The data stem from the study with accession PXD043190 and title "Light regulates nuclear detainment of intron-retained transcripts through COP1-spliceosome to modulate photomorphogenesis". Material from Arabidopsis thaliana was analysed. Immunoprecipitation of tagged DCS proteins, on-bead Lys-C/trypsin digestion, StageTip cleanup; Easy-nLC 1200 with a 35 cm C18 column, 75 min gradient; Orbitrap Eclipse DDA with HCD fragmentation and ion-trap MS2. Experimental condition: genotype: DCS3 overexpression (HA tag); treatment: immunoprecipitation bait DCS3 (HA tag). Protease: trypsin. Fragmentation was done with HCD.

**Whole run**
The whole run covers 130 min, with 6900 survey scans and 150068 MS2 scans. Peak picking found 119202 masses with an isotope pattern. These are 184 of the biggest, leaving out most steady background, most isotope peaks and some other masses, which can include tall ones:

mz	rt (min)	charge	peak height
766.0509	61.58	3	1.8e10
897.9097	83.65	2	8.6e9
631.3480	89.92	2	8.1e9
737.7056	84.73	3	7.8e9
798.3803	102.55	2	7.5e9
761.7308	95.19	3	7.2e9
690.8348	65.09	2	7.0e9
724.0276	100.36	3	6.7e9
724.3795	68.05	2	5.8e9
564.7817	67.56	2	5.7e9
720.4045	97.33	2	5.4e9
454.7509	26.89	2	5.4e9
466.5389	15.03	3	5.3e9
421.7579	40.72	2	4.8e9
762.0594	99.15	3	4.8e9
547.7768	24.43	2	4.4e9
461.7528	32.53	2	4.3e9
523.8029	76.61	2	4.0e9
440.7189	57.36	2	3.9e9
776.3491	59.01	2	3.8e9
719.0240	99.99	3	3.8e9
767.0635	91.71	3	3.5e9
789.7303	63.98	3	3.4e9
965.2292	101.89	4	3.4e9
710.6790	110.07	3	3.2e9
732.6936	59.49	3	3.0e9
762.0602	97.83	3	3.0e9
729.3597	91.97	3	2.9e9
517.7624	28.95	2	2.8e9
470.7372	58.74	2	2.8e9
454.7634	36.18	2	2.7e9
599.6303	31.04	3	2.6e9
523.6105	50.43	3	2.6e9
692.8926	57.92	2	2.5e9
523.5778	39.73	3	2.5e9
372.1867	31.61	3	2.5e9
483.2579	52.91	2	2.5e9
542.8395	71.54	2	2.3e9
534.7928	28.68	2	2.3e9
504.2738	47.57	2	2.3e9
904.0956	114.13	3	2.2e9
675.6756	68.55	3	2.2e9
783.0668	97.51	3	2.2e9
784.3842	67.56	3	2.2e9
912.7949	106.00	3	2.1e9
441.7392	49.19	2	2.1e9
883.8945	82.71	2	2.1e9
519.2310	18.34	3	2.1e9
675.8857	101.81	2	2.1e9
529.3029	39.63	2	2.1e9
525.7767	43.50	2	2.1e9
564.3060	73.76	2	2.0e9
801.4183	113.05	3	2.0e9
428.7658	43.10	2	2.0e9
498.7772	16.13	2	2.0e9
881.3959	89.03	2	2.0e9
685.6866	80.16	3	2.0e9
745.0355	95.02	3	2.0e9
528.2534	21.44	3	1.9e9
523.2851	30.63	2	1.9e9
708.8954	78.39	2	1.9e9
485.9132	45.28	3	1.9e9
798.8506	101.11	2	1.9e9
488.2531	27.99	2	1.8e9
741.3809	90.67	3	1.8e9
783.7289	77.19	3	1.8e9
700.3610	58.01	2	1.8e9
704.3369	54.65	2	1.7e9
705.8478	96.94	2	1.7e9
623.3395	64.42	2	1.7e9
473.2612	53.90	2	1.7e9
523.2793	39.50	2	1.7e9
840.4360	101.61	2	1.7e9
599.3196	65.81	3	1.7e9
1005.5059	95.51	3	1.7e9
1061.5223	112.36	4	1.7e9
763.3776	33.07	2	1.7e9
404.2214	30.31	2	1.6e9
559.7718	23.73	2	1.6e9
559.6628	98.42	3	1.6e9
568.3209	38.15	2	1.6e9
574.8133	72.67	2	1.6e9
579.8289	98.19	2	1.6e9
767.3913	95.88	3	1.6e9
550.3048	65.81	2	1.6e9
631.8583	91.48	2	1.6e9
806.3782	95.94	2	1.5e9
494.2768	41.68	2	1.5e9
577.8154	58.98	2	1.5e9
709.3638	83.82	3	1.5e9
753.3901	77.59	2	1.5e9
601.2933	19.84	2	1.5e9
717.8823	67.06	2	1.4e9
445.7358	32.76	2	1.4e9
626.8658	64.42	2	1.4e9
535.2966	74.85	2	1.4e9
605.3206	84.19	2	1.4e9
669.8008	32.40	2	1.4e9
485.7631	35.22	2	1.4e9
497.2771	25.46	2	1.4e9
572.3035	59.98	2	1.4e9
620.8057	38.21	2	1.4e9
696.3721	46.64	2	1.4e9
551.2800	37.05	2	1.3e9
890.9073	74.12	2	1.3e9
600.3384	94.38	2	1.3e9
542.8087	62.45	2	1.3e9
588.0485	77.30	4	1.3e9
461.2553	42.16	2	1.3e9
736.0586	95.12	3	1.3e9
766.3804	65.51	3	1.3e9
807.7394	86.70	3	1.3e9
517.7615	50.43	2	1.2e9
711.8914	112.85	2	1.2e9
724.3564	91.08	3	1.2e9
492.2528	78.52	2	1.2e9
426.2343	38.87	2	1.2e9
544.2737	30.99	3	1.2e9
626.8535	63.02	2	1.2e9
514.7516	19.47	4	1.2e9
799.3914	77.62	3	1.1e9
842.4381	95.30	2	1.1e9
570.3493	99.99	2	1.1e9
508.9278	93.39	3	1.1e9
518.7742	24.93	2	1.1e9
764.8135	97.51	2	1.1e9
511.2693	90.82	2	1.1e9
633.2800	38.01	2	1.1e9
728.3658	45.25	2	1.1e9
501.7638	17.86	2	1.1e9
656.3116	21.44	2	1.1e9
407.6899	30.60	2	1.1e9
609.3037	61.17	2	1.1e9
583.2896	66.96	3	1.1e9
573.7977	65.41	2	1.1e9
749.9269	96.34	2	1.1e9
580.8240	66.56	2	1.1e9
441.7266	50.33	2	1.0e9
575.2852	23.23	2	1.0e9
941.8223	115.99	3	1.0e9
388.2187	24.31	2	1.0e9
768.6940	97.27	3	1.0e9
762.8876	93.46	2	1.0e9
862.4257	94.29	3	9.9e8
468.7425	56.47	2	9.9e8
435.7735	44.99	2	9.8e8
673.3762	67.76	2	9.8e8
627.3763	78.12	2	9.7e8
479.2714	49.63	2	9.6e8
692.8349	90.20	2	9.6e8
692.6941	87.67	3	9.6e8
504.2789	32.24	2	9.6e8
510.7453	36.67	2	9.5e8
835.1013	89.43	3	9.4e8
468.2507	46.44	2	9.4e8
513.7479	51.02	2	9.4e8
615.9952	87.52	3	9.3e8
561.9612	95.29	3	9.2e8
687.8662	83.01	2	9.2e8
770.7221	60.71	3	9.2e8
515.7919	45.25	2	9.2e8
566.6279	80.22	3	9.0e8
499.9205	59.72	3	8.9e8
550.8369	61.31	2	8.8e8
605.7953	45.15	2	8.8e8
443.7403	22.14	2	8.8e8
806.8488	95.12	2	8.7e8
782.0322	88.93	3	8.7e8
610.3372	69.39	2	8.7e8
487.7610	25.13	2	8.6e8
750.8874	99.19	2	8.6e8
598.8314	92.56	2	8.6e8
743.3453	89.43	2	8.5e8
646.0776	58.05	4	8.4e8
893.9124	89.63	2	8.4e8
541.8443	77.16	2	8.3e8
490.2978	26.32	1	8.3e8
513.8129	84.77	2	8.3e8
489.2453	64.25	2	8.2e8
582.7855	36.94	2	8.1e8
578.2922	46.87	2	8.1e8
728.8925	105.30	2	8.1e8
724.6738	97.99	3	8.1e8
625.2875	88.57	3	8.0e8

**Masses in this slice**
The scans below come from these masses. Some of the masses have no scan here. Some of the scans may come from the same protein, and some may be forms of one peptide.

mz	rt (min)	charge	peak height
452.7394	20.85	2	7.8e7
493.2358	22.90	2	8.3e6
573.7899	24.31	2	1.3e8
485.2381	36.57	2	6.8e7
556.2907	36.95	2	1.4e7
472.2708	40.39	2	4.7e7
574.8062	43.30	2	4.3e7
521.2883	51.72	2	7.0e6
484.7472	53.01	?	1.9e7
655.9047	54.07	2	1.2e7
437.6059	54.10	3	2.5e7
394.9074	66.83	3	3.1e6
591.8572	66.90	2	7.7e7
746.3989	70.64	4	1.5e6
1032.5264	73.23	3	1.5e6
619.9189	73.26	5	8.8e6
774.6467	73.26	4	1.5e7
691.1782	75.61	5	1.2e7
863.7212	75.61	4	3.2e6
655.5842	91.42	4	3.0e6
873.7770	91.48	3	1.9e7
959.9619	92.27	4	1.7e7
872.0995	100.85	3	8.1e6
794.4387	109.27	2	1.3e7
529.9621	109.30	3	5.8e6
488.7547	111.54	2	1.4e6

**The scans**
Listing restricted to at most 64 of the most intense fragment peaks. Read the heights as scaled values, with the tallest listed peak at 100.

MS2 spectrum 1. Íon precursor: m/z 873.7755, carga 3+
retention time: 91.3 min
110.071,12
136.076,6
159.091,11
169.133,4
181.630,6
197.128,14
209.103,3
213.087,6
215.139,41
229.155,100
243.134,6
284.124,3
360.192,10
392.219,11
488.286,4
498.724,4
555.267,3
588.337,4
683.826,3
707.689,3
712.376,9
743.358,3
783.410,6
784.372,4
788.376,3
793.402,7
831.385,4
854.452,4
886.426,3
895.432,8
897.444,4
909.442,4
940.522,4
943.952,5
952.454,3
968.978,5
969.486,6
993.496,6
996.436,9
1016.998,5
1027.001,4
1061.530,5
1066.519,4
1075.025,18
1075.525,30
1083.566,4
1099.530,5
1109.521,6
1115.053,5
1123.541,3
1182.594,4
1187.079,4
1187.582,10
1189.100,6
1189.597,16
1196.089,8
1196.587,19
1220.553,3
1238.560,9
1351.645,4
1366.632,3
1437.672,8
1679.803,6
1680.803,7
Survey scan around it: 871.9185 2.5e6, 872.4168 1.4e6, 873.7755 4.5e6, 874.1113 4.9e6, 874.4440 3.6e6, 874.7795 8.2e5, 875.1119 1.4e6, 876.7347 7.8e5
Ion assignments:
229.16 y2
392.22 y3
588.34 y5
940.52 y8
1189.10 y21^2+
243.13 b2
897.44 b8
1123.54 b10
1238.56 b11
1351.65 b12
1679.80 b15
952.45 b17^2+
1196.09 b21^2+
1220.55 b11-H2O
943.95 b17-NH3^2+
1187.08 b21-H2O^2+
1187.58 b21-NH3^2+
215.14 a2
169.13 int(PV-CO)
197.13 int(PV)
209.10 int(AH)
213.09 int(PD)
284.12 int(PDA)
360.19 int(PVY)
488.29 int(KPVY)
110.07 imm(H)
136.08 imm(Y)
159.09 imm(W)
1189.60 y21^2+ isotope
1196.59 b21^2+ isotope
1680.80 b15 isotope
Peptide call: ELPDANTRPEDLWAAHSKPVYPL
P(correct): 0.90

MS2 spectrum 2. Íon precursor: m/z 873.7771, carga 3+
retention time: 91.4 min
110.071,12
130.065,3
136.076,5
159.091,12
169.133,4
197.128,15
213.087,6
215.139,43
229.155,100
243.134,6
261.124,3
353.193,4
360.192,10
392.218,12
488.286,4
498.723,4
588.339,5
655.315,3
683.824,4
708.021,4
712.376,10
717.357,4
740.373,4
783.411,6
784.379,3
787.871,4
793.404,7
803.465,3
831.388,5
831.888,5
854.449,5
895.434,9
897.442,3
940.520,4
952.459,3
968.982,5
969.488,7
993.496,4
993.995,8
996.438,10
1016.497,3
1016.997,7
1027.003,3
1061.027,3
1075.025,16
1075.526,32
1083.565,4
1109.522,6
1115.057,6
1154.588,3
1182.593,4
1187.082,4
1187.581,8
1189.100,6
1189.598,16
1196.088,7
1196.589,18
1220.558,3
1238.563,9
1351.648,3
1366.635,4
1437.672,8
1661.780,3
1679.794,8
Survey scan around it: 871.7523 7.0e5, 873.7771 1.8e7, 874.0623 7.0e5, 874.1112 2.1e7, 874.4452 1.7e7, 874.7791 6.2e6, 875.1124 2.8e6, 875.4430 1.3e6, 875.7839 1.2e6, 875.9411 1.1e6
Same precursor as scan 1 and at about the same time. The peaks in common include scan 1's b12, b15, b21^2+, y2, y3, y5, y8 and y21^2+.
Ion assignments:
229.16 y2
392.22 y3
588.34 y5
803.47 y7
940.52 y8
1189.10 y21^2+
243.13 b2
897.44 b8
1238.56 b11
1351.65 b12
1679.79 b15
1016.50 b18^2+
1196.09 b21^2+
1220.56 b11-H2O
1661.78 b15-H2O
831.89 b15-NH3^2+
1187.08 b21-H2O^2+
1187.58 b21-NH3^2+
215.14 a2
169.13 int(PV-CO)
197.13 int(PV)
213.09 int(PD)
261.12 int(YP)
353.19 int(HSK)
360.19 int(PVY)
488.29 int(KPVY)
655.32 int(PDANTR)
110.07 imm(H)
136.08 imm(Y)
159.09 imm(W)
1017.00 b18^2+ isotope
1189.60 y21^2+ isotope
1196.59 b21^2+ isotope
Peptide call: ELPDANTRPEDLWAAHSKPVYPL
P(correct): 0.90

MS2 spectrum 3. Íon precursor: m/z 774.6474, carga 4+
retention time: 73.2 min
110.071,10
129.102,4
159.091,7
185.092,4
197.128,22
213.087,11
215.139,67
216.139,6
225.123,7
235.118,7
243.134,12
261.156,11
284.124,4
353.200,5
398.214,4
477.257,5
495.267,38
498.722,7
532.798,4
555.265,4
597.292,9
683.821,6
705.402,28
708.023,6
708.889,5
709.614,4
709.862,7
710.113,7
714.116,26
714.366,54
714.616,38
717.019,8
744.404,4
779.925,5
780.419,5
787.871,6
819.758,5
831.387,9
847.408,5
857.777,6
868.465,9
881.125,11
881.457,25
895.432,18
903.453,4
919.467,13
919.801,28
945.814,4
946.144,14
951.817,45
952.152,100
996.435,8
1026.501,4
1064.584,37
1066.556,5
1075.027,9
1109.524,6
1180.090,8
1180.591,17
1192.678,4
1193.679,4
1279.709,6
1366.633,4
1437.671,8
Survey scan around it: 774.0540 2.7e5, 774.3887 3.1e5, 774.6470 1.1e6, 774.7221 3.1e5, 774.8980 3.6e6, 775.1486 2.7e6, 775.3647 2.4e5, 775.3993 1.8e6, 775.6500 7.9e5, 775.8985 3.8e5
Relative to scan 2, the neutral mass is about 476.25 Da heavier. Recurring here: scan 2's b2. Shifted by that mass: scan 2's y2 to 705.40 (y6 here), y3 to 868.47 (y7 here), y5 to 1064.58 (y9 here), y7 to 1279.71 (y11 here).
Ion assignments:
261.16 y2
398.21 y3
495.27 y4
705.40 y6
353.20 y6^2+
868.47 y7
1064.58 y9
532.80 y9^2+
1192.68 y10
1279.71 y11
708.89 y12^2+
744.40 y13^2+
779.93 y14^2+
881.13 y23^3+
919.47 y24^3+
951.82 y25^3+
714.12 y25^4+
243.13 b2
945.81 b25^3+
129.10 y1-H2O
477.26 y4-H2O
225.12 b2-H2O
215.14 a2
284.12 int(PDA)
110.07 imm(H)
159.09 imm(W)
714.37 y25^4+ isotope
714.62 y25^4+ 2nd isotope
881.46 y23^3+ isotope
919.80 y24^3+ isotope
946.14 b25^3+ isotope
952.15 y25^3+ isotope
1193.68 y10 isotope
Peptide call: ELPDANTRPEDLWAAHSKPVYPLPHNK
P(correct): 0.98

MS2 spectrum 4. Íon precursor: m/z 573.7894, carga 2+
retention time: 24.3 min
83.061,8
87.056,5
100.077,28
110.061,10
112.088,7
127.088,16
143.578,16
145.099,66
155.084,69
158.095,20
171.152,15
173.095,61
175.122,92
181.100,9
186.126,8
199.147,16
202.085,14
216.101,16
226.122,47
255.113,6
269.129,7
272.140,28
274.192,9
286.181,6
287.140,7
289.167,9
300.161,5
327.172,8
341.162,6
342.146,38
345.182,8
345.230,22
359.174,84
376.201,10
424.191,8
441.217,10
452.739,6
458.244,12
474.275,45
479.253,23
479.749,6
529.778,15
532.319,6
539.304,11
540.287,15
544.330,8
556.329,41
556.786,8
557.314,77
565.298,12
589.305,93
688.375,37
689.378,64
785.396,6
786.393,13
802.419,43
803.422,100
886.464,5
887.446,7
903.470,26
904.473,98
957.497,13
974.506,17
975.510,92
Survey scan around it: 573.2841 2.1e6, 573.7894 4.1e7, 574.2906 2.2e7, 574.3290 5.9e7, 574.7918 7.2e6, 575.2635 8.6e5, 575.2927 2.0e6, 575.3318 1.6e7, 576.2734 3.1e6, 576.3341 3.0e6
Ion assignments:
175.12 y1
274.19 y2
345.23 y3
474.28 y4
589.31 y5
688.38 y6
802.42 y7
903.47 y8
974.51 y9
173.10 b2
345.18 b4
158.10 y1-NH3
785.40 y7-NH3
155.08 b2-H2O
226.12 b3-H2O
327.17 b4-H2O
441.22 b5-H2O
540.29 b6-H2O
145.10 a2
216.10 int(TN)
269.13 int(ATN-H2O)
287.14 int(ATN)
300.16 int(EAV)
87.06 imm(N)
112.09 imm(R-NH3)
Peptide call: ATATNVDEAVR
P(correct): 0.99

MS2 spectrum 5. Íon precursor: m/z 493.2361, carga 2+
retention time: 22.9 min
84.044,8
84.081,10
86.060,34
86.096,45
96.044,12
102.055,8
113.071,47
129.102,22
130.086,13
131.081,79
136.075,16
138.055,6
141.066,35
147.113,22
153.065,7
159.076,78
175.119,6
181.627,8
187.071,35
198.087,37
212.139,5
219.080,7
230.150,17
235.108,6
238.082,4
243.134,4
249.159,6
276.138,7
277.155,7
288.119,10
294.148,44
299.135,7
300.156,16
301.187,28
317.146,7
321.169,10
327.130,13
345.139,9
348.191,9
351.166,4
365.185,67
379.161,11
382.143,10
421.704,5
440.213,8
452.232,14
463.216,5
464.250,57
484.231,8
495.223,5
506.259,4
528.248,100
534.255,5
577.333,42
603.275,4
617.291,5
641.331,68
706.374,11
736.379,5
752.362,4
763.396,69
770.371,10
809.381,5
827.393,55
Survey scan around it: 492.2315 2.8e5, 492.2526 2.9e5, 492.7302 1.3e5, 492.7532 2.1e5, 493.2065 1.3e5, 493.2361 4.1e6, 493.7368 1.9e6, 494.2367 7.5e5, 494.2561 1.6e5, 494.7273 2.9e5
Ion assignments:
147.11 y1
294.15 y2
365.19 y3
528.25 y4
641.33 y5
321.17 y5^2+
770.37 y6
827.39 y7
159.08 b2
345.14 b4
129.10 y1-H2O
130.09 y1-NH3
230.15 y2-CH4SO
276.14 y2-H2O
301.19 y3-CH4SO
464.25 y4-CH4SO
577.33 y5-CH4SO
706.37 y6-CH4SO
752.36 y6-H2O
763.40 y7-CH4SO
809.38 y7-H2O
141.07 b2-H2O
198.09 b3-H2O
327.13 b4-H2O
440.21 b5-H2O
603.28 b6-H2O
131.08 a2
317.15 a4
484.23 precursor-H2O^2+
187.07 int(GE)
219.08 int(AM[+15.9949])
235.11 int(YA)
243.13 int(EL)
249.16 int(LY-CO)
277.16 int(LY)
288.12 int(TGE)
300.16 int(GEL)
348.19 int(LYA)
382.14 int(YAM[+15.9949])
463.22 int(GELY)
495.22 int(LYAM[+15.9949])
84.04 imm(E-H2O)
84.08 imm(K-NH3)
86.10 imm(L/I)
102.06 imm(E)
136.08 imm(Y)
Peptide call: GTGELYAM[+15.9949]K
P(correct): 0.99

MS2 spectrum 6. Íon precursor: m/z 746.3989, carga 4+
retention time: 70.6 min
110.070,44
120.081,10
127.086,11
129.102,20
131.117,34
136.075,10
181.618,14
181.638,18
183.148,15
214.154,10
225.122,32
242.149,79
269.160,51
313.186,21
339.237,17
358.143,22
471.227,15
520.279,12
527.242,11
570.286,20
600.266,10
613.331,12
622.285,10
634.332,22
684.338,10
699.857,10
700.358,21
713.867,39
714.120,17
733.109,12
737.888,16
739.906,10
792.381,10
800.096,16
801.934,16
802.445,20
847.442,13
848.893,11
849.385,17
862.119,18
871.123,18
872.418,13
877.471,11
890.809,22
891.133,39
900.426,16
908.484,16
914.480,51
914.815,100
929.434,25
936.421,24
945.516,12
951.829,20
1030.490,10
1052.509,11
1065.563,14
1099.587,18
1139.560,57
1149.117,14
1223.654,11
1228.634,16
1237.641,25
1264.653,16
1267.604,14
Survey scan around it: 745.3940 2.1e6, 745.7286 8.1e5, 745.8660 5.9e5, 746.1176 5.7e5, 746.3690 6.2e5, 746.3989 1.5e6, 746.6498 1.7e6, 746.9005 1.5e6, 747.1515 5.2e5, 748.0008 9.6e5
Ion assignments:
269.16 y2
613.33 y6
872.42 y9
929.43 y10
1139.56 y12
570.29 y12^2+
634.33 y13^2+
945.52 y18^2+
890.81 y26^3+
914.48 y27^3+
242.15 b2
313.19 b3
801.93 b15^2+
1099.59 b21^2+
1264.65 b25^2+
225.12 b2-NH3
214.15 a2
339.24 int(KPI)
527.24 int(PLGSGD)
110.07 imm(H)
120.08 imm(F)
914.82 y27^3+ isotope
Peptide call: IQASGETVGLHHFKPIKPLGSGDTGSVHL
P(correct): 0.90

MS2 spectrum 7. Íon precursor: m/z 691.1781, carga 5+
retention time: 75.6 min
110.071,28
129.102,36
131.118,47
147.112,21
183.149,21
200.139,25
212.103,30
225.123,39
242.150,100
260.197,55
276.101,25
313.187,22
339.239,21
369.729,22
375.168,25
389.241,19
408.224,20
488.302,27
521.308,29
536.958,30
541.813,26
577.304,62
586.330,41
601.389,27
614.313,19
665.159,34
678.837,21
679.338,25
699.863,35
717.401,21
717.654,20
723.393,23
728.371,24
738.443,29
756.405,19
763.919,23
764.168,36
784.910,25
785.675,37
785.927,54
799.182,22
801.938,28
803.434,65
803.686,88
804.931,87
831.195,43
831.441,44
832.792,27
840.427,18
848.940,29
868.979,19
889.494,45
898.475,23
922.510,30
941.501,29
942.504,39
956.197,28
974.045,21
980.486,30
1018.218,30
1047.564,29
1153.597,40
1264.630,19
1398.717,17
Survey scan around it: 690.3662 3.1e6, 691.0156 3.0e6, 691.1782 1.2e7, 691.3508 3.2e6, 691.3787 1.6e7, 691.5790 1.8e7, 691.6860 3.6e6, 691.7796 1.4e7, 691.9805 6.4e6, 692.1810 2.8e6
Relative to scan 6, this peptide measures about 469.29 Da heavier. Recurring here: that scan's b2 and b3. Shifted by that mass, divided by the ion's charge: scan 6's y2 to 738.44 (y6 here), y10 to 1398.72 (y14 here), y12^2+ to 804.93 (y16^2+ here), y13^2+ to 868.98 (y17^2+ here).
Ion assignments:
147.11 y1
260.20 y2
389.24 y3
488.30 y4
601.39 y5
738.44 y6
369.73 y6^2+
541.81 y10^2+
1398.72 y14
699.86 y14^2+
756.41 y15^2+
804.93 y16^2+
536.96 y16^3+
868.98 y17^2+
974.05 y19^2+
832.79 y23^3+
889.49 y25^3+
956.20 y27^3+
1018.22 y29^3+
242.15 b2
313.19 b3
922.51 b17^2+
129.10 y1-H2O
225.12 b2-NH3
339.24 int(KPI)
110.07 imm(H)
Peptide call: IQASGETVGLHHFKPIKPLGSGDTGSVHLVELK
P(correct): 0.99

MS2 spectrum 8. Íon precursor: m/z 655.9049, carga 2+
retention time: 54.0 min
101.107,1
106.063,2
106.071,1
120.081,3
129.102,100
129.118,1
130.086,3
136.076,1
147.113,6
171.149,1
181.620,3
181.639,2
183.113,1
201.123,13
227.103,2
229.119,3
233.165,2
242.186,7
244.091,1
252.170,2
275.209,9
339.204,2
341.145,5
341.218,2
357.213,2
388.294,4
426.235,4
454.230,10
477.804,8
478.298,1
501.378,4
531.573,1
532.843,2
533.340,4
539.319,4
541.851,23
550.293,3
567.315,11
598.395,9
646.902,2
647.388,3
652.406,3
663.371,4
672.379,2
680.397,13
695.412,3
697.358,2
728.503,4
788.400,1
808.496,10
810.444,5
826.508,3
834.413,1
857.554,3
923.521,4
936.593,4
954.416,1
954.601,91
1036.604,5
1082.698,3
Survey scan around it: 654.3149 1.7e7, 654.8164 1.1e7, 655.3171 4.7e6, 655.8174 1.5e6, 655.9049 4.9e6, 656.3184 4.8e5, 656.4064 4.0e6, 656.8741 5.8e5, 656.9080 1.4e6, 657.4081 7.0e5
Ion assignments:
147.11 y1
275.21 y2
388.29 y3
501.38 y4
728.50 y6
857.55 y7
954.60 y8
477.80 y8^2+
1082.70 y9
541.85 y9^2+
598.40 y10^2+
229.12 b2
357.21 b3
697.36 b6
810.44 b7
923.52 b8
1036.60 b9
129.10 y1-H2O
130.09 y1-NH3
936.59 y8-H2O
532.84 y9-H2O^2+
533.34 y9-NH3^2+
339.20 b3-H2O
201.12 a2
646.90 precursor-H2O^2+
647.39 precursor-NH3^2+
227.10 int(PE)
242.19 int(LK)
244.09 int(EN)
341.15 int(PEN)
341.22 int(NIL)
454.23 int(PENI)
567.32 int(PENIL)
680.40 int(PENILL)
101.11 imm(K)
Peptide call: DLKPENILLKK
P(correct): 0.99

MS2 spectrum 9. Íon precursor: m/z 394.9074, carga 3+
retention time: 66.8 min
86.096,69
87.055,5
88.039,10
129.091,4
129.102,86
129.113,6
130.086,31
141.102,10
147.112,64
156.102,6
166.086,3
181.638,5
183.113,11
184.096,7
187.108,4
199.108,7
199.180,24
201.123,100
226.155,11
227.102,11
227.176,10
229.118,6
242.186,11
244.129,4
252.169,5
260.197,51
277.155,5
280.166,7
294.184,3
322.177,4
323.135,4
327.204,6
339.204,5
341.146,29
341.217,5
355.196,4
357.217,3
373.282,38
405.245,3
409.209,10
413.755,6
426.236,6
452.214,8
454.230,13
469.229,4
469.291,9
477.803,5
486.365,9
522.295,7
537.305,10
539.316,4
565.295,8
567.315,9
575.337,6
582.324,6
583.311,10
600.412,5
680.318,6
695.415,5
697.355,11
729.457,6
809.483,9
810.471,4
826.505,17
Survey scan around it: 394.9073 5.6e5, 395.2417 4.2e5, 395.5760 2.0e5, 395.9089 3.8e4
Against scan 8, this peptide measures about 128.09 Da lighter. Shared peaks include scan 8's b2, b3, b6 and y1. Moved by the same mass: scan 8's y3 to 260.20 (y2 here), y4 to 373.28 (y3 here), y6 to 600.41 (y5 here), y7 to 729.46 (y6 here), y8 to 826.51 (y7 here).
Ion assignments:
147.11 y1
260.20 y2
373.28 y3
486.37 y4
600.41 y5
729.46 y6
826.51 y7
413.76 y7^2+
477.80 y8^2+
229.12 b2
357.22 b3
583.31 b5
697.36 b6
129.10 y1-H2O
130.09 y1-NH3
242.19 y2-H2O
809.48 y7-NH3
405.25 y7-NH3^2+
469.29 y8-NH3^2+
339.20 b3-H2O
565.30 b5-H2O
680.32 b6-NH3
88.04 a1
201.12 a2
199.11 int(PE-CO)
199.18 int(IL-CO)
226.16 int(KP)
227.10 int(PE)
227.18 int(IL)
323.14 int(PEN-H2O)
341.15 int(PEN)
341.22 int(NIL)
355.20 int(KPE)
454.23 int(PENI)
567.32 int(PENIL)
86.10 imm(L/I)
87.06 imm(N)
Peptide call: DLKPENILLK
P(correct): 0.80
Also possible: DLKPENILIK - 0.15
The I/L forms fit the peaks equally well.

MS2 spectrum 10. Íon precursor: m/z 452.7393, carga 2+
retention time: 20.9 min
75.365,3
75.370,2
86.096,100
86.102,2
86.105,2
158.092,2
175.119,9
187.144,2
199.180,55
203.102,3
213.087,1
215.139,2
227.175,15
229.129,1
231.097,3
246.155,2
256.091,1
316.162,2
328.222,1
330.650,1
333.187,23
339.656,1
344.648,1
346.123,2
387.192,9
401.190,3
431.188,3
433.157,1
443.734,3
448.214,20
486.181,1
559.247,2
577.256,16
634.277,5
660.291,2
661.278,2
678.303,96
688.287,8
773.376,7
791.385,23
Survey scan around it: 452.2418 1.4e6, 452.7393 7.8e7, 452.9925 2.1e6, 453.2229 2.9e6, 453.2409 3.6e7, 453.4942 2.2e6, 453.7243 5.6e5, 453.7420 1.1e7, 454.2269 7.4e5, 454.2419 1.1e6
Ion assignments:
175.12 y1
246.16 y2
333.19 y3
448.21 y4
577.26 y5
678.30 y6
339.66 y6^2+
791.39 y7
227.18 b2
328.22 b3
158.09 y1-NH3
229.13 y2-NH3
316.16 y3-NH3
431.19 y4-NH3
559.25 y5-H2O
660.29 y6-H2O
661.28 y6-NH3
330.65 y6-H2O^2+
773.38 y7-H2O
387.19 y7-H2O^2+
199.18 a2
443.73 precursor-H2O^2+
187.14 int(LT-CO)
203.10 int(TE-CO)
213.09 int(TE-H2O)
215.14 int(LT)
231.10 int(TE)
346.12 int(TED)
433.16 int(TEDS)
86.10 imm(L/I)
Peptide call: ILTEDSAR
P(correct): 0.99

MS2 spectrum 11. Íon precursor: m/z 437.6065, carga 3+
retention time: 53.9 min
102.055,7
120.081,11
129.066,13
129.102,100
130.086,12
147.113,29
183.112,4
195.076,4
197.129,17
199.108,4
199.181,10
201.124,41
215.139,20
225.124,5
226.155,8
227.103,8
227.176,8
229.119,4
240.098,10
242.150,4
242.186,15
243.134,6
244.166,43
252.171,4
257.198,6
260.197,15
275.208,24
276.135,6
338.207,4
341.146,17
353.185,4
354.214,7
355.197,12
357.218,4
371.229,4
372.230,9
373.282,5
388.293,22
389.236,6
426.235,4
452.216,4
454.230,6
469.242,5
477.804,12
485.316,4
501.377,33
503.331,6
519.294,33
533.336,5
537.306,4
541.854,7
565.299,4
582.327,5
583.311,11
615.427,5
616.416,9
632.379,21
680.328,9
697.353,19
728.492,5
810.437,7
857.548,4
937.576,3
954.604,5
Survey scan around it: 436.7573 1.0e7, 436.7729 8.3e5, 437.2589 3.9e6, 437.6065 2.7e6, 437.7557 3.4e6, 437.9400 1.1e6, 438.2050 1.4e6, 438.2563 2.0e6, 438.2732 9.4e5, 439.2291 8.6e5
The same neutral mass as scan 8, at another charge and at about the same time. The peaks in common include scan 8's y1, y2, y3, y4, y7, y8, y8^2+ and y9^2+.
Ion assignments:
147.11 y1
275.21 y2
388.29 y3
501.38 y4
857.55 y7
954.60 y8
477.80 y8^2+
541.85 y9^2+
229.12 b2
357.22 b3
583.31 b5
697.35 b6
810.44 b7
129.10 y1-H2O
130.09 y1-NH3
257.20 y2-H2O
937.58 y8-NH3
533.34 y9-NH3^2+
565.30 b5-H2O
680.33 b6-NH3
201.12 a2
341.15 int(PEN)
355.20 int(KPE)
454.23 int(PENI)
469.24 int(KPEN)
102.06 imm(E)
Peptide call: DLKPENILLKK
P(correct): 0.99

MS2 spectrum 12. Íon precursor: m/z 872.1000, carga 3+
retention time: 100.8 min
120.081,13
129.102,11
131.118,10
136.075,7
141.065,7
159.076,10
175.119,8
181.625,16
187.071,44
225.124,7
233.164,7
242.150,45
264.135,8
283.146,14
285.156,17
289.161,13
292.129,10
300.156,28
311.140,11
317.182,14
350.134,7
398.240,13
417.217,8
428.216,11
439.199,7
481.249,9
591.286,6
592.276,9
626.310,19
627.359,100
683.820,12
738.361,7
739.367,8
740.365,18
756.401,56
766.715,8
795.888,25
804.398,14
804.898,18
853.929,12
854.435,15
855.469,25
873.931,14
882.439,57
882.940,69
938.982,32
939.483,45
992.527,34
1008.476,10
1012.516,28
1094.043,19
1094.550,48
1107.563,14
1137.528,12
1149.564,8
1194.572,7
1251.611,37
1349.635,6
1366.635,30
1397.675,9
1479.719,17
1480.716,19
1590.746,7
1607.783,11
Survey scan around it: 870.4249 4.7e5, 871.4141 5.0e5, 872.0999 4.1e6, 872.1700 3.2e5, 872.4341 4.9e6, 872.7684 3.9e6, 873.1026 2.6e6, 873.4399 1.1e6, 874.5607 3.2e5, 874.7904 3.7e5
Ion assignments:
175.12 y1
289.16 y2
417.22 y3
627.36 y5
756.40 y6
855.47 y7
992.53 y8
1107.56 y9
1251.61 y11
626.31 y11^2+
1366.64 y12
683.82 y12^2+
1479.72 y13
740.37 y13^2+
1607.78 y14
804.40 y14^2+
853.93 y15^2+
882.44 y16^2+
938.98 y17^2+
1012.52 y18^2+
1094.04 y19^2+
187.07 b2
300.16 b3
428.22 b4
591.29 b5
739.37 y6-NH3
1590.75 y14-NH3
795.89 y14-NH3^2+
873.93 y16-NH3^2+
1149.56 y20-NH3^2+
159.08 a2
242.15 int(LQ)
264.14 int(QY-CO)
283.15 int(YF-CO)
285.16 int(GVQ)
292.13 int(QY)
311.14 int(YF)
398.24 int(IGVQ)
439.20 int(QYF)
481.25 int(YFIG)
120.08 imm(F)
136.08 imm(Y)
804.90 y14^2+ isotope
854.44 y15^2+ isotope
882.94 y16^2+ isotope
939.48 y17^2+ isotope
1094.55 y19^2+ isotope
1480.72 y13 isotope
Peptide call: GELQYFIGVQLDGSDHVEPLQNR
P(correct): 0.99

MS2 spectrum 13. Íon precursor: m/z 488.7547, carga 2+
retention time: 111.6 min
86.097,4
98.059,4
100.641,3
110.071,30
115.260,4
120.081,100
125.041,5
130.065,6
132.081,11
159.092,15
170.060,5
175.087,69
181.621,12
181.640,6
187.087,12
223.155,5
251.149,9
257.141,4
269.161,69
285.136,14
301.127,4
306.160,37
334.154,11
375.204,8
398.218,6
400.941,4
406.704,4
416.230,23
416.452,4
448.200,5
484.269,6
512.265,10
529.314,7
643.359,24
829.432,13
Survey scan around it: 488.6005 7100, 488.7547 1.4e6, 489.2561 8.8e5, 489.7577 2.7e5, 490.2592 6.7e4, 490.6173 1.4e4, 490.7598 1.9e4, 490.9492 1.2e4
Ion assignments:
269.16 y2
416.23 y3
529.31 y4
643.36 y5
829.43 y6
334.15 b2
448.20 b3
251.15 y2-H2O
398.22 y3-H2O
406.70 y6-NH3^2+
306.16 a2
257.14 int(FH-CO)
285.14 int(FH)
375.20 int(NLF)
512.27 int(NLFH)
86.10 imm(L/I)
110.07 imm(H)
120.08 imm(F)
159.09 imm(W)
Peptide call: FWNLFHL
P(correct): 0.75
Also possible: FWNIFHL - 0.20
The I/L forms fit the peaks equally well.

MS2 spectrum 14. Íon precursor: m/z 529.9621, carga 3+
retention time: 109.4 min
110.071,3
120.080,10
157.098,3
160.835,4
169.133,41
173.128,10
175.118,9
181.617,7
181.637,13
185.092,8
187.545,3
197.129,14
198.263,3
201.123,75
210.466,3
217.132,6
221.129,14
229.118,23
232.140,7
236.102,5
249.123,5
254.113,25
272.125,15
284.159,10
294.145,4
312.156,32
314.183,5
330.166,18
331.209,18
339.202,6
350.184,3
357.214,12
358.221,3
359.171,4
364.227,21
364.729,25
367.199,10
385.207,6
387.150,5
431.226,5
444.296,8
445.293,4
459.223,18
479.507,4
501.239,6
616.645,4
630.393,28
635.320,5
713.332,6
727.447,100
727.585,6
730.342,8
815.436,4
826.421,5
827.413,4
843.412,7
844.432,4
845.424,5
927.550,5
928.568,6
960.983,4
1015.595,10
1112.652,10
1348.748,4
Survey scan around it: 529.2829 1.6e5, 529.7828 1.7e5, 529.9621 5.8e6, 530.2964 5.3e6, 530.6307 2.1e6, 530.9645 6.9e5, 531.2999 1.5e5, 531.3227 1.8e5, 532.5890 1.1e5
Ion assignments:
175.12 y1
232.14 y2
331.21 y3
444.30 y4
630.39 y6
727.45 y7
364.23 y7^2+
229.12 b2
330.17 b3
314.18 y3-NH3
312.16 b3-H2O
459.22 b4-H2O
730.34 b7-H2O
201.12 a2
157.10 int(VG)
169.13 int(PV-CO)
185.09 int(PS)
197.13 int(PV)
221.13 int(TF-CO)
249.12 int(TF)
254.11 int(PSS-H2O)
272.13 int(PSS)
284.16 int(PVS)
357.21 int(SLVG)
385.21 int(PSSI)
120.08 imm(F)
Peptide call: DLTFPSSIPVSLVGR
P(correct): 0.99

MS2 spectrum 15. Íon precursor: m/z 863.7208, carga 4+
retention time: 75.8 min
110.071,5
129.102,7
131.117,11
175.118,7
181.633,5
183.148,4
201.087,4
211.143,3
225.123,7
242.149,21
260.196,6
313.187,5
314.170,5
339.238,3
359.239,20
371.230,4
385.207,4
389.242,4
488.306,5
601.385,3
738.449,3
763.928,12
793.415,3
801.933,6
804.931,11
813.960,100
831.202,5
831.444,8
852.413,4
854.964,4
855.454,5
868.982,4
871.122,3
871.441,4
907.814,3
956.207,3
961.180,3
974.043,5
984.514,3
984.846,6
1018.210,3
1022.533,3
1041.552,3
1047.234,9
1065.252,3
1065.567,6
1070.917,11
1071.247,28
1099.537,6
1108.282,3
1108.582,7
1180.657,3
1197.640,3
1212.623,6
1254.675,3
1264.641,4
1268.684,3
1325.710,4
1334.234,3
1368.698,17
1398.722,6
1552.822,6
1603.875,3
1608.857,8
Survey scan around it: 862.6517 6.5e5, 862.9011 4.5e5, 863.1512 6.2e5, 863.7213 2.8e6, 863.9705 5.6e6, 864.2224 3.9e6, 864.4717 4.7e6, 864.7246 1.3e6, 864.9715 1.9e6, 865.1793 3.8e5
The same neutral mass as scan 7, at another charge and at about the same time. The peaks in common include scan 7's y5, y6, y14, y16^2+, y17^2+, y19^2+, y27^3+ and y29^3+.
Ion assignments:
260.20 y2
389.24 y3
488.31 y4
601.39 y5
738.45 y6
1197.64 y11
1254.68 y12
1398.72 y14
1608.86 y16
804.93 y16^2+
868.98 y17^2+
974.04 y19^2+
956.21 y27^3+
1018.21 y29^3+
1047.23 y30^3+
1070.92 y31^3+
242.15 b2
313.19 b3
801.93 b15^2+
129.10 y1-H2O
371.23 y3-H2O
225.12 b2-NH3
1212.62 b12-H2O
793.42 b15-NH3^2+
339.24 int(KPI)
110.07 imm(H)
1071.25 y31^3+ isotope
Peptide call: IQASGETVGLHHFKPIKPLGSGDTGSVHLVELK
P(correct): 0.99

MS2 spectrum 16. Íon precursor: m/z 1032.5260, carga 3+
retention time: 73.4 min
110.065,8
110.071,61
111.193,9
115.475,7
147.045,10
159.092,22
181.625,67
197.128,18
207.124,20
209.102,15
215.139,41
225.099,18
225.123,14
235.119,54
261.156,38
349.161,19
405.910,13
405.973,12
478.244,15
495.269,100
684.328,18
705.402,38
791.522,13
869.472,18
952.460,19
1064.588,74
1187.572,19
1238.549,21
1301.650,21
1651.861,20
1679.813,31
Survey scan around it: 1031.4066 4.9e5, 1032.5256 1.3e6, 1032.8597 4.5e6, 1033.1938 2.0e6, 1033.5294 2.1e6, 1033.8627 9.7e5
Same neutral mass as scan 3, at another charge and at about the same time. The peaks in common include scan 3's y2, y4, y6 and y9.
Ion assignments:
261.16 y2
495.27 y4
705.40 y6
1064.59 y9
1238.55 b11
1679.81 b15
952.46 b17^2+
478.24 y4-NH3
225.12 b2-H2O
1187.57 b21-NH3^2+
215.14 a2
197.13 int(PV)
207.12 int(PH-CO)
209.10 int(AH)
225.10 int(HS)
235.12 int(PH)
349.16 int(PHN)
110.07 imm(H)
159.09 imm(W)
Peptide call: ELPDANTRPEDLWAAHSKPVYPLPHNK
P(correct): 0.90

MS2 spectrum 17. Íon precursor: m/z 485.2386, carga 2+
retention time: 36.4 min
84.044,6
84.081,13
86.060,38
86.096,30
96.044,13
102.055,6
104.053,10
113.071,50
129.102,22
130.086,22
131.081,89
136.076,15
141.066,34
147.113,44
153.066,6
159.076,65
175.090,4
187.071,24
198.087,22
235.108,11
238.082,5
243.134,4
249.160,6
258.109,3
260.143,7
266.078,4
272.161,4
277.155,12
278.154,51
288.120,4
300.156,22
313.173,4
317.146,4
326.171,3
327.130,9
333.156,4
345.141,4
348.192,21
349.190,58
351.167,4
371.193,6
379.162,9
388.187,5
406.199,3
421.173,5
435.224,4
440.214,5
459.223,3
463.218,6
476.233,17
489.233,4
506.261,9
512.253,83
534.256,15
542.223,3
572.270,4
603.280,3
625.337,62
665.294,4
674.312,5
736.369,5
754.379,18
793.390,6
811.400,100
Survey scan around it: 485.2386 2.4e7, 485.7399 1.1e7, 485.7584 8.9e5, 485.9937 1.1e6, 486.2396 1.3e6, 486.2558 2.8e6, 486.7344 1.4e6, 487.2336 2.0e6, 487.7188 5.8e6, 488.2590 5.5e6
Compared with scan 5, the neutral mass is about 16.00 Da lighter. Recurring here: scan 5's b2, b4 and y1. Moved by the same mass, divided by the ion's charge: that scan's y2 to 278.15, y3 to 349.19, y4 to 512.25, y5 to 625.34, y5^2+ to 313.17.
Ion assignments:
147.11 y1
278.15 y2
349.19 y3
512.25 y4
625.34 y5
313.17 y5^2+
754.38 y6
811.40 y7
159.08 b2
345.14 b4
129.10 y1-H2O
130.09 y1-NH3
260.14 y2-H2O
736.37 y6-H2O
793.39 y7-H2O
141.07 b2-H2O
198.09 b3-H2O
327.13 b4-H2O
440.21 b5-H2O
603.28 b6-H2O
674.31 b7-H2O
131.08 a2
317.15 a4
476.23 precursor-H2O^2+
187.07 int(GE)
235.11 int(YA)
243.13 int(EL)
249.16 int(LY-CO)
277.16 int(LY)
288.12 int(TGE)
300.16 int(GEL)
348.19 int(LYA)
388.19 int(ELY-H2O)
406.20 int(ELY)
463.22 int(GELY)
84.04 imm(E-H2O)
84.08 imm(K-NH3)
86.10 imm(L/I)
102.06 imm(E)
104.05 imm(M)
136.08 imm(Y)
Peptide call: GTGELYAMK
P(correct): 0.99

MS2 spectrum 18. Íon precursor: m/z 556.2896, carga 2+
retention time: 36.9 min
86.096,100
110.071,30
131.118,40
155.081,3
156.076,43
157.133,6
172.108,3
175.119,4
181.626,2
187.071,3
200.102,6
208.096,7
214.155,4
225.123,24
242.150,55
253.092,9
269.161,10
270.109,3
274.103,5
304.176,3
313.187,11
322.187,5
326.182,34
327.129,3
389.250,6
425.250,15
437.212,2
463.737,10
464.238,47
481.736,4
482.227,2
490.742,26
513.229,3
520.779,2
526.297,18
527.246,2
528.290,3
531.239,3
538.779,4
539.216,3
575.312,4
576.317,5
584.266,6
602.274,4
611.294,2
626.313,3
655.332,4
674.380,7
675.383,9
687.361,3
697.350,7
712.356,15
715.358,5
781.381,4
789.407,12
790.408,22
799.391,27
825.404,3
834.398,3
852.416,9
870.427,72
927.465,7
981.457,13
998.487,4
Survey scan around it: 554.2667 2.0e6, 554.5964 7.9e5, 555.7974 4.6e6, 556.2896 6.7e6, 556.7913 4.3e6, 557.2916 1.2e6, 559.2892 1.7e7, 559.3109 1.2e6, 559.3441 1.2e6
Ion assignments:
156.08 y1
269.16 y2
326.18 y3
425.25 y4
526.30 y5
712.36 y7
799.39 y8
870.43 y9
998.49 y10
242.15 b2
313.19 b3
781.38 y8-H2O
852.42 y9-H2O
981.46 y10-NH3
490.74 y10-H2O^2+
225.12 b2-NH3
825.40 b9-H2O
214.16 a2
172.11 int(QA-CO)
187.07 int(GE)
200.10 int(QA)
274.10 int(SGE)
86.10 imm(L/I)
110.07 imm(H)
Peptide call: IQASGETVGLH
P(correct): 0.99

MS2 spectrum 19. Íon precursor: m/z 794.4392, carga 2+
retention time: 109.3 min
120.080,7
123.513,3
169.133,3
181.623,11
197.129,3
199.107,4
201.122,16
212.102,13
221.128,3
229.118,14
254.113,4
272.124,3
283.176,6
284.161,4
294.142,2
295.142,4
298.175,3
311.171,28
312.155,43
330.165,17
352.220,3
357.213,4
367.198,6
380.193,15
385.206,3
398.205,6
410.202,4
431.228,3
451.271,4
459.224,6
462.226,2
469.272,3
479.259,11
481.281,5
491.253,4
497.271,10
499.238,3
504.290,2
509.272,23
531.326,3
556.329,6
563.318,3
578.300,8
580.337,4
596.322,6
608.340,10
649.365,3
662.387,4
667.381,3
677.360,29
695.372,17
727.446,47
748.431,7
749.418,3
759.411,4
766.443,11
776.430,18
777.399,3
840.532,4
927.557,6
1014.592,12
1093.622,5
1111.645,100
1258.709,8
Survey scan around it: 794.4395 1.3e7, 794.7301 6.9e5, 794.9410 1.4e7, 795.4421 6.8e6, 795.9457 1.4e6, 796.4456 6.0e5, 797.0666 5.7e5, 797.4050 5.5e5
Same neutral mass as scan 14, in a different charge state and at about the same time. Recurring here: that scan's b2, b3 and y7.
Ion assignments:
531.33 y5
727.45 y7
840.53 y8
927.56 y9
1014.59 y10
1111.65 y11
556.33 y11^2+
1258.71 y12
229.12 b2
330.17 b3
1093.62 y11-H2O
312.16 b3-H2O
459.22 b4-H2O
201.12 a2
169.13 int(PV-CO)
197.13 int(PV)
254.11 int(PSS-H2O)
272.12 int(PSS)
284.16 int(PVS)
298.18 int(SIP)
357.21 int(SLVG)
385.21 int(PSSI)
120.08 imm(F)
Peptide call: DLTFPSSIPVSLVGR
P(correct): 0.99

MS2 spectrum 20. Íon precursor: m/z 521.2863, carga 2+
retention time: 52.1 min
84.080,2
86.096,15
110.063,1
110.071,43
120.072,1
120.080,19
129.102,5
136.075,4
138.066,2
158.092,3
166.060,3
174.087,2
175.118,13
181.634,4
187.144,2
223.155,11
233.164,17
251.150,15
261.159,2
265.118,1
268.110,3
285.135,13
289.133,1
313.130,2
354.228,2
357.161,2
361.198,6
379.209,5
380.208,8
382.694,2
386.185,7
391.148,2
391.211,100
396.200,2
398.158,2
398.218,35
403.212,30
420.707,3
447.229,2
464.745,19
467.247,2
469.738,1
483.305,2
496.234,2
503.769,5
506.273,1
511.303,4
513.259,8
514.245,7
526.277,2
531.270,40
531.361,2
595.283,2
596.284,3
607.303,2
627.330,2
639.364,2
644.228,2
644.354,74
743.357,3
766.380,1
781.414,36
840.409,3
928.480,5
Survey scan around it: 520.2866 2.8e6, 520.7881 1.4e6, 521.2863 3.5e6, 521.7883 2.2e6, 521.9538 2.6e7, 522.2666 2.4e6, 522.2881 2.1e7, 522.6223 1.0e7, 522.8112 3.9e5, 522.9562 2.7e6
Ion assignments:
175.12 y1
403.21 y3
531.27 y4
644.35 y5
781.41 y6
391.21 y6^2+
928.48 y7
464.75 y7^2+
261.16 b2
398.22 b3
511.30 b4
639.36 b5
158.09 y1-NH3
289.13 y2-NH3
386.19 y3-NH3
513.26 y4-H2O
514.25 y4-NH3
627.33 y5-NH3
382.69 y6-NH3^2+
380.21 b3-H2O
233.16 a2
483.31 a4
223.16 int(HL-CO)
251.15 int(HL)
285.14 int(FH)
357.16 int(QPM)
379.21 int(HLQ)
526.28 int(FHLQ)
86.10 imm(L/I)
110.07 imm(H)
120.08 imm(F)
Peptide call: LFHLQPMR
P(correct): 0.75
Also possible: IFHLQPMR - 0.20
The I/L forms fit the peaks equally well.

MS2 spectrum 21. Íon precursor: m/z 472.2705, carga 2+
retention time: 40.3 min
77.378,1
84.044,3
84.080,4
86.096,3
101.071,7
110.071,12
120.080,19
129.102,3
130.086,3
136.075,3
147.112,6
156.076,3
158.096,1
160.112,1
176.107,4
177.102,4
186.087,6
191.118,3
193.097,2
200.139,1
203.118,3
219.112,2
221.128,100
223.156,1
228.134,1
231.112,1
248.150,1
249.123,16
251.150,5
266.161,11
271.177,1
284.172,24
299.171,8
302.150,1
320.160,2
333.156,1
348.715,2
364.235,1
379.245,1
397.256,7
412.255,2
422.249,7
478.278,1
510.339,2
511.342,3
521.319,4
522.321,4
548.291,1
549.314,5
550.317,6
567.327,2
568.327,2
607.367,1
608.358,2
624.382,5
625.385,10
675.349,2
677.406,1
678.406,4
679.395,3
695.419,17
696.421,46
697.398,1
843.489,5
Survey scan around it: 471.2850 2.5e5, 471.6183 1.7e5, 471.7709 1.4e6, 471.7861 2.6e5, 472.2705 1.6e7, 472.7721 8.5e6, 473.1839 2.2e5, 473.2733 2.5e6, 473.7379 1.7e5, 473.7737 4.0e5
Ion assignments:
147.11 y1
284.17 y2
397.26 y3
510.34 y4
624.38 y5
695.42 y6
249.12 b2
320.16 b3
129.10 y1-H2O
130.09 y1-NH3
266.16 y2-H2O
379.25 y3-H2O
231.11 b2-H2O
302.15 b3-H2O
221.13 a2
186.09 int(AN)
191.12 int(FA-CO)
200.14 int(NI-CO)
219.11 int(FA)
223.16 int(LH-CO)
228.13 int(NI)
251.15 int(LH)
299.17 int(ANI)
333.16 int(FAN)
364.24 int(ILH)
412.26 int(ANIL)
478.28 int(NILH)
84.08 imm(K-NH3)
86.10 imm(L/I)
110.07 imm(H)
120.08 imm(F)
Peptide call: TFANILHK
P(correct): 0.99

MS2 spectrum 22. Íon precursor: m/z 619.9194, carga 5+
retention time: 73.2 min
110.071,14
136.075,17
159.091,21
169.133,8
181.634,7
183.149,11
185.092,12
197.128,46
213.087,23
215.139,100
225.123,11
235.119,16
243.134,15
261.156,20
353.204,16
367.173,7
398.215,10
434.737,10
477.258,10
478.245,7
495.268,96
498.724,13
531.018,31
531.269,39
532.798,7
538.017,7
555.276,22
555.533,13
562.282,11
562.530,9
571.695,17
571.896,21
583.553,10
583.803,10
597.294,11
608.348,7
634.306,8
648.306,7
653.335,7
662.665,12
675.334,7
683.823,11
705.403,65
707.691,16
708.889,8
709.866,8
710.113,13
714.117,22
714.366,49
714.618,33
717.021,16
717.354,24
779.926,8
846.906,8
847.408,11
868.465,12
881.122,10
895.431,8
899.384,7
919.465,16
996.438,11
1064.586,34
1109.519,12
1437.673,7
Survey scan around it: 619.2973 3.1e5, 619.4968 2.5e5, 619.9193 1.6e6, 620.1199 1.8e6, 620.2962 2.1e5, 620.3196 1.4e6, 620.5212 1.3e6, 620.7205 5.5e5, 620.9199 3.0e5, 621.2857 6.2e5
Same neutral mass as scan 3, in a different charge state and at about the same time. Shared peaks include that scan's y6^2+, y7, y9, y9^2+, y12^2+, y14^2+, y23^3+ and y24^3+.
Ion assignments:
261.16 y2
398.22 y3
495.27 y4
608.35 y5
705.40 y6
353.20 y6^2+
868.47 y7
434.74 y7^2+
1064.59 y9
532.80 y9^2+
708.89 y12^2+
779.93 y14^2+
881.12 y23^3+
919.47 y24^3+
243.13 b2
477.26 y4-H2O
478.25 y4-NH3
225.12 b2-H2O
215.14 a2
169.13 int(PV-CO)
185.09 int(PD-CO)
197.13 int(PV)
213.09 int(PD)
235.12 int(PH)
367.17 int(AAHS)
110.07 imm(H)
136.08 imm(Y)
159.09 imm(W)
Peptide call: ELPDANTRPEDLWAAHSKPVYPLPHNK
P(correct): 0.99

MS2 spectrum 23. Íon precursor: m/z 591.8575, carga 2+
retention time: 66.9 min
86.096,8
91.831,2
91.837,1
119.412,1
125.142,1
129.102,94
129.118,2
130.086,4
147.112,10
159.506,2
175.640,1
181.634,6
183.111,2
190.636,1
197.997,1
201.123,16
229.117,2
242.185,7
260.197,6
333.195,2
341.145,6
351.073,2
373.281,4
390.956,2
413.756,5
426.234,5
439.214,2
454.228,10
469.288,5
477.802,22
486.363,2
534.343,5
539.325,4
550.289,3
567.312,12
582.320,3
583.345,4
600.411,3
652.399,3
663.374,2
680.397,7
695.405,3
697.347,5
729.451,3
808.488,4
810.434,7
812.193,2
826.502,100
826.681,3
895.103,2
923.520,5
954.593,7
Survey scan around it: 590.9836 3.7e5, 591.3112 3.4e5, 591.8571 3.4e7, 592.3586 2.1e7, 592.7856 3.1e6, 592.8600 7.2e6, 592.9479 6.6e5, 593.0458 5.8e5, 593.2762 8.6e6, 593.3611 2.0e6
Compared with scan 8, the neutral mass is about 128.09 Da lighter. The peaks in common include scan 8's b2, b6, b7, b8 and y1. Moved by the same mass: scan 8's y3 to 260.20 (y2 here), y4 to 373.28 (y3 here), y6 to 600.41 (y5 here), y7 to 729.45 (y6 here), y8 to 826.50 (y7 here).
Ion assignments:
147.11 y1
260.20 y2
373.28 y3
486.36 y4
600.41 y5
729.45 y6
826.50 y7
413.76 y7^2+
954.59 y8
477.80 y8^2+
534.34 y9^2+
229.12 b2
697.35 b6
810.43 b7
923.52 b8
129.10 y1-H2O
130.09 y1-NH3
242.19 y2-H2O
808.49 y7-H2O
469.29 y8-NH3^2+
201.12 a2
583.35 precursor-NH3^2+
341.15 int(PEN)
454.23 int(PENI)
567.31 int(PENIL)
680.40 int(PENILL)
86.10 imm(L/I)
Peptide call: DLKPENILLK
P(correct): 0.80
Also possible: DLKPENILIK - 0.15
The I/L forms fit the peaks equally well.

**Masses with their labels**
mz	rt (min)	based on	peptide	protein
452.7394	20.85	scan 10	ILTEDSAR	PHOT2
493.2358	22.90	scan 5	GTGELYAM[+15.9949]K	PHOT2
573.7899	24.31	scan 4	ATATNVDEAVR	PHOT2
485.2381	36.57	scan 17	GTGELYAMK	PHOT2
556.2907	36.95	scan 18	IQASGETVGLH	PHOT2
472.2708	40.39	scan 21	TFANILHK	PHOT2
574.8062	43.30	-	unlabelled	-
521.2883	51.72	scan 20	LFHLQPMR (I or L uncertain)	PHOT2 (or a close relative)
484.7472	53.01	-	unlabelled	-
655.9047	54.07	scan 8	DLKPENILLKK	PHOT2
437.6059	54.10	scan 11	DLKPENILLKK	PHOT2
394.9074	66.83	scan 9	DLKPENILLK (I or L uncertain)	PHOT2
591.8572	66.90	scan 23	DLKPENILLK (I or L uncertain)	PHOT2
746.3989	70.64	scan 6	IQASGETVGLHHFKPIKPLGSGDTGSVHL	PHOT2
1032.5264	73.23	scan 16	ELPDANTRPEDLWAAHSKPVYPLPHNK	PHOT2
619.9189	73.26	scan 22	ELPDANTRPEDLWAAHSKPVYPLPHNK	PHOT2
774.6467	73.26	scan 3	ELPDANTRPEDLWAAHSKPVYPLPHNK	PHOT2
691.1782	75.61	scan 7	IQASGETVGLHHFKPIKPLGSGDTGSVHLVELK	PHOT2
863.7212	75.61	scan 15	IQASGETVGLHHFKPIKPLGSGDTGSVHLVELK	PHOT2
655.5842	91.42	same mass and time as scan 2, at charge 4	ELPDANTRPEDLWAAHSKPVYPL	PHOT2
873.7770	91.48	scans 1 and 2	ELPDANTRPEDLWAAHSKPVYPL	PHOT2
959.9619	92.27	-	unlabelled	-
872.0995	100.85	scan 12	GELQYFIGVQLDGSDHVEPLQNR	PHOT2
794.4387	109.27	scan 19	DLTFPSSIPVSLVGR	PHOT2
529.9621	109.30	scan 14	DLTFPSSIPVSLVGR	PHOT2
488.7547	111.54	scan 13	FWNLFHL (I or L uncertain)	PHOT2 (or a close relative)

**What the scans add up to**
- Scans 1, 2, 3, 4, 5, 6, 7, 8, 9, 10, 11, 12, 13, 14, 15, 16, 17, 18, 19, 20, 21, 22 and 23: 15 peptides of Phototropin-2 (PHOT2, P93025). These scans cover residues 466-476, 480-502, 517-554, 565-606, 673-680, 702-712 and 812-834 of its 915 residues. 2 of the peptides could also come from a close relative.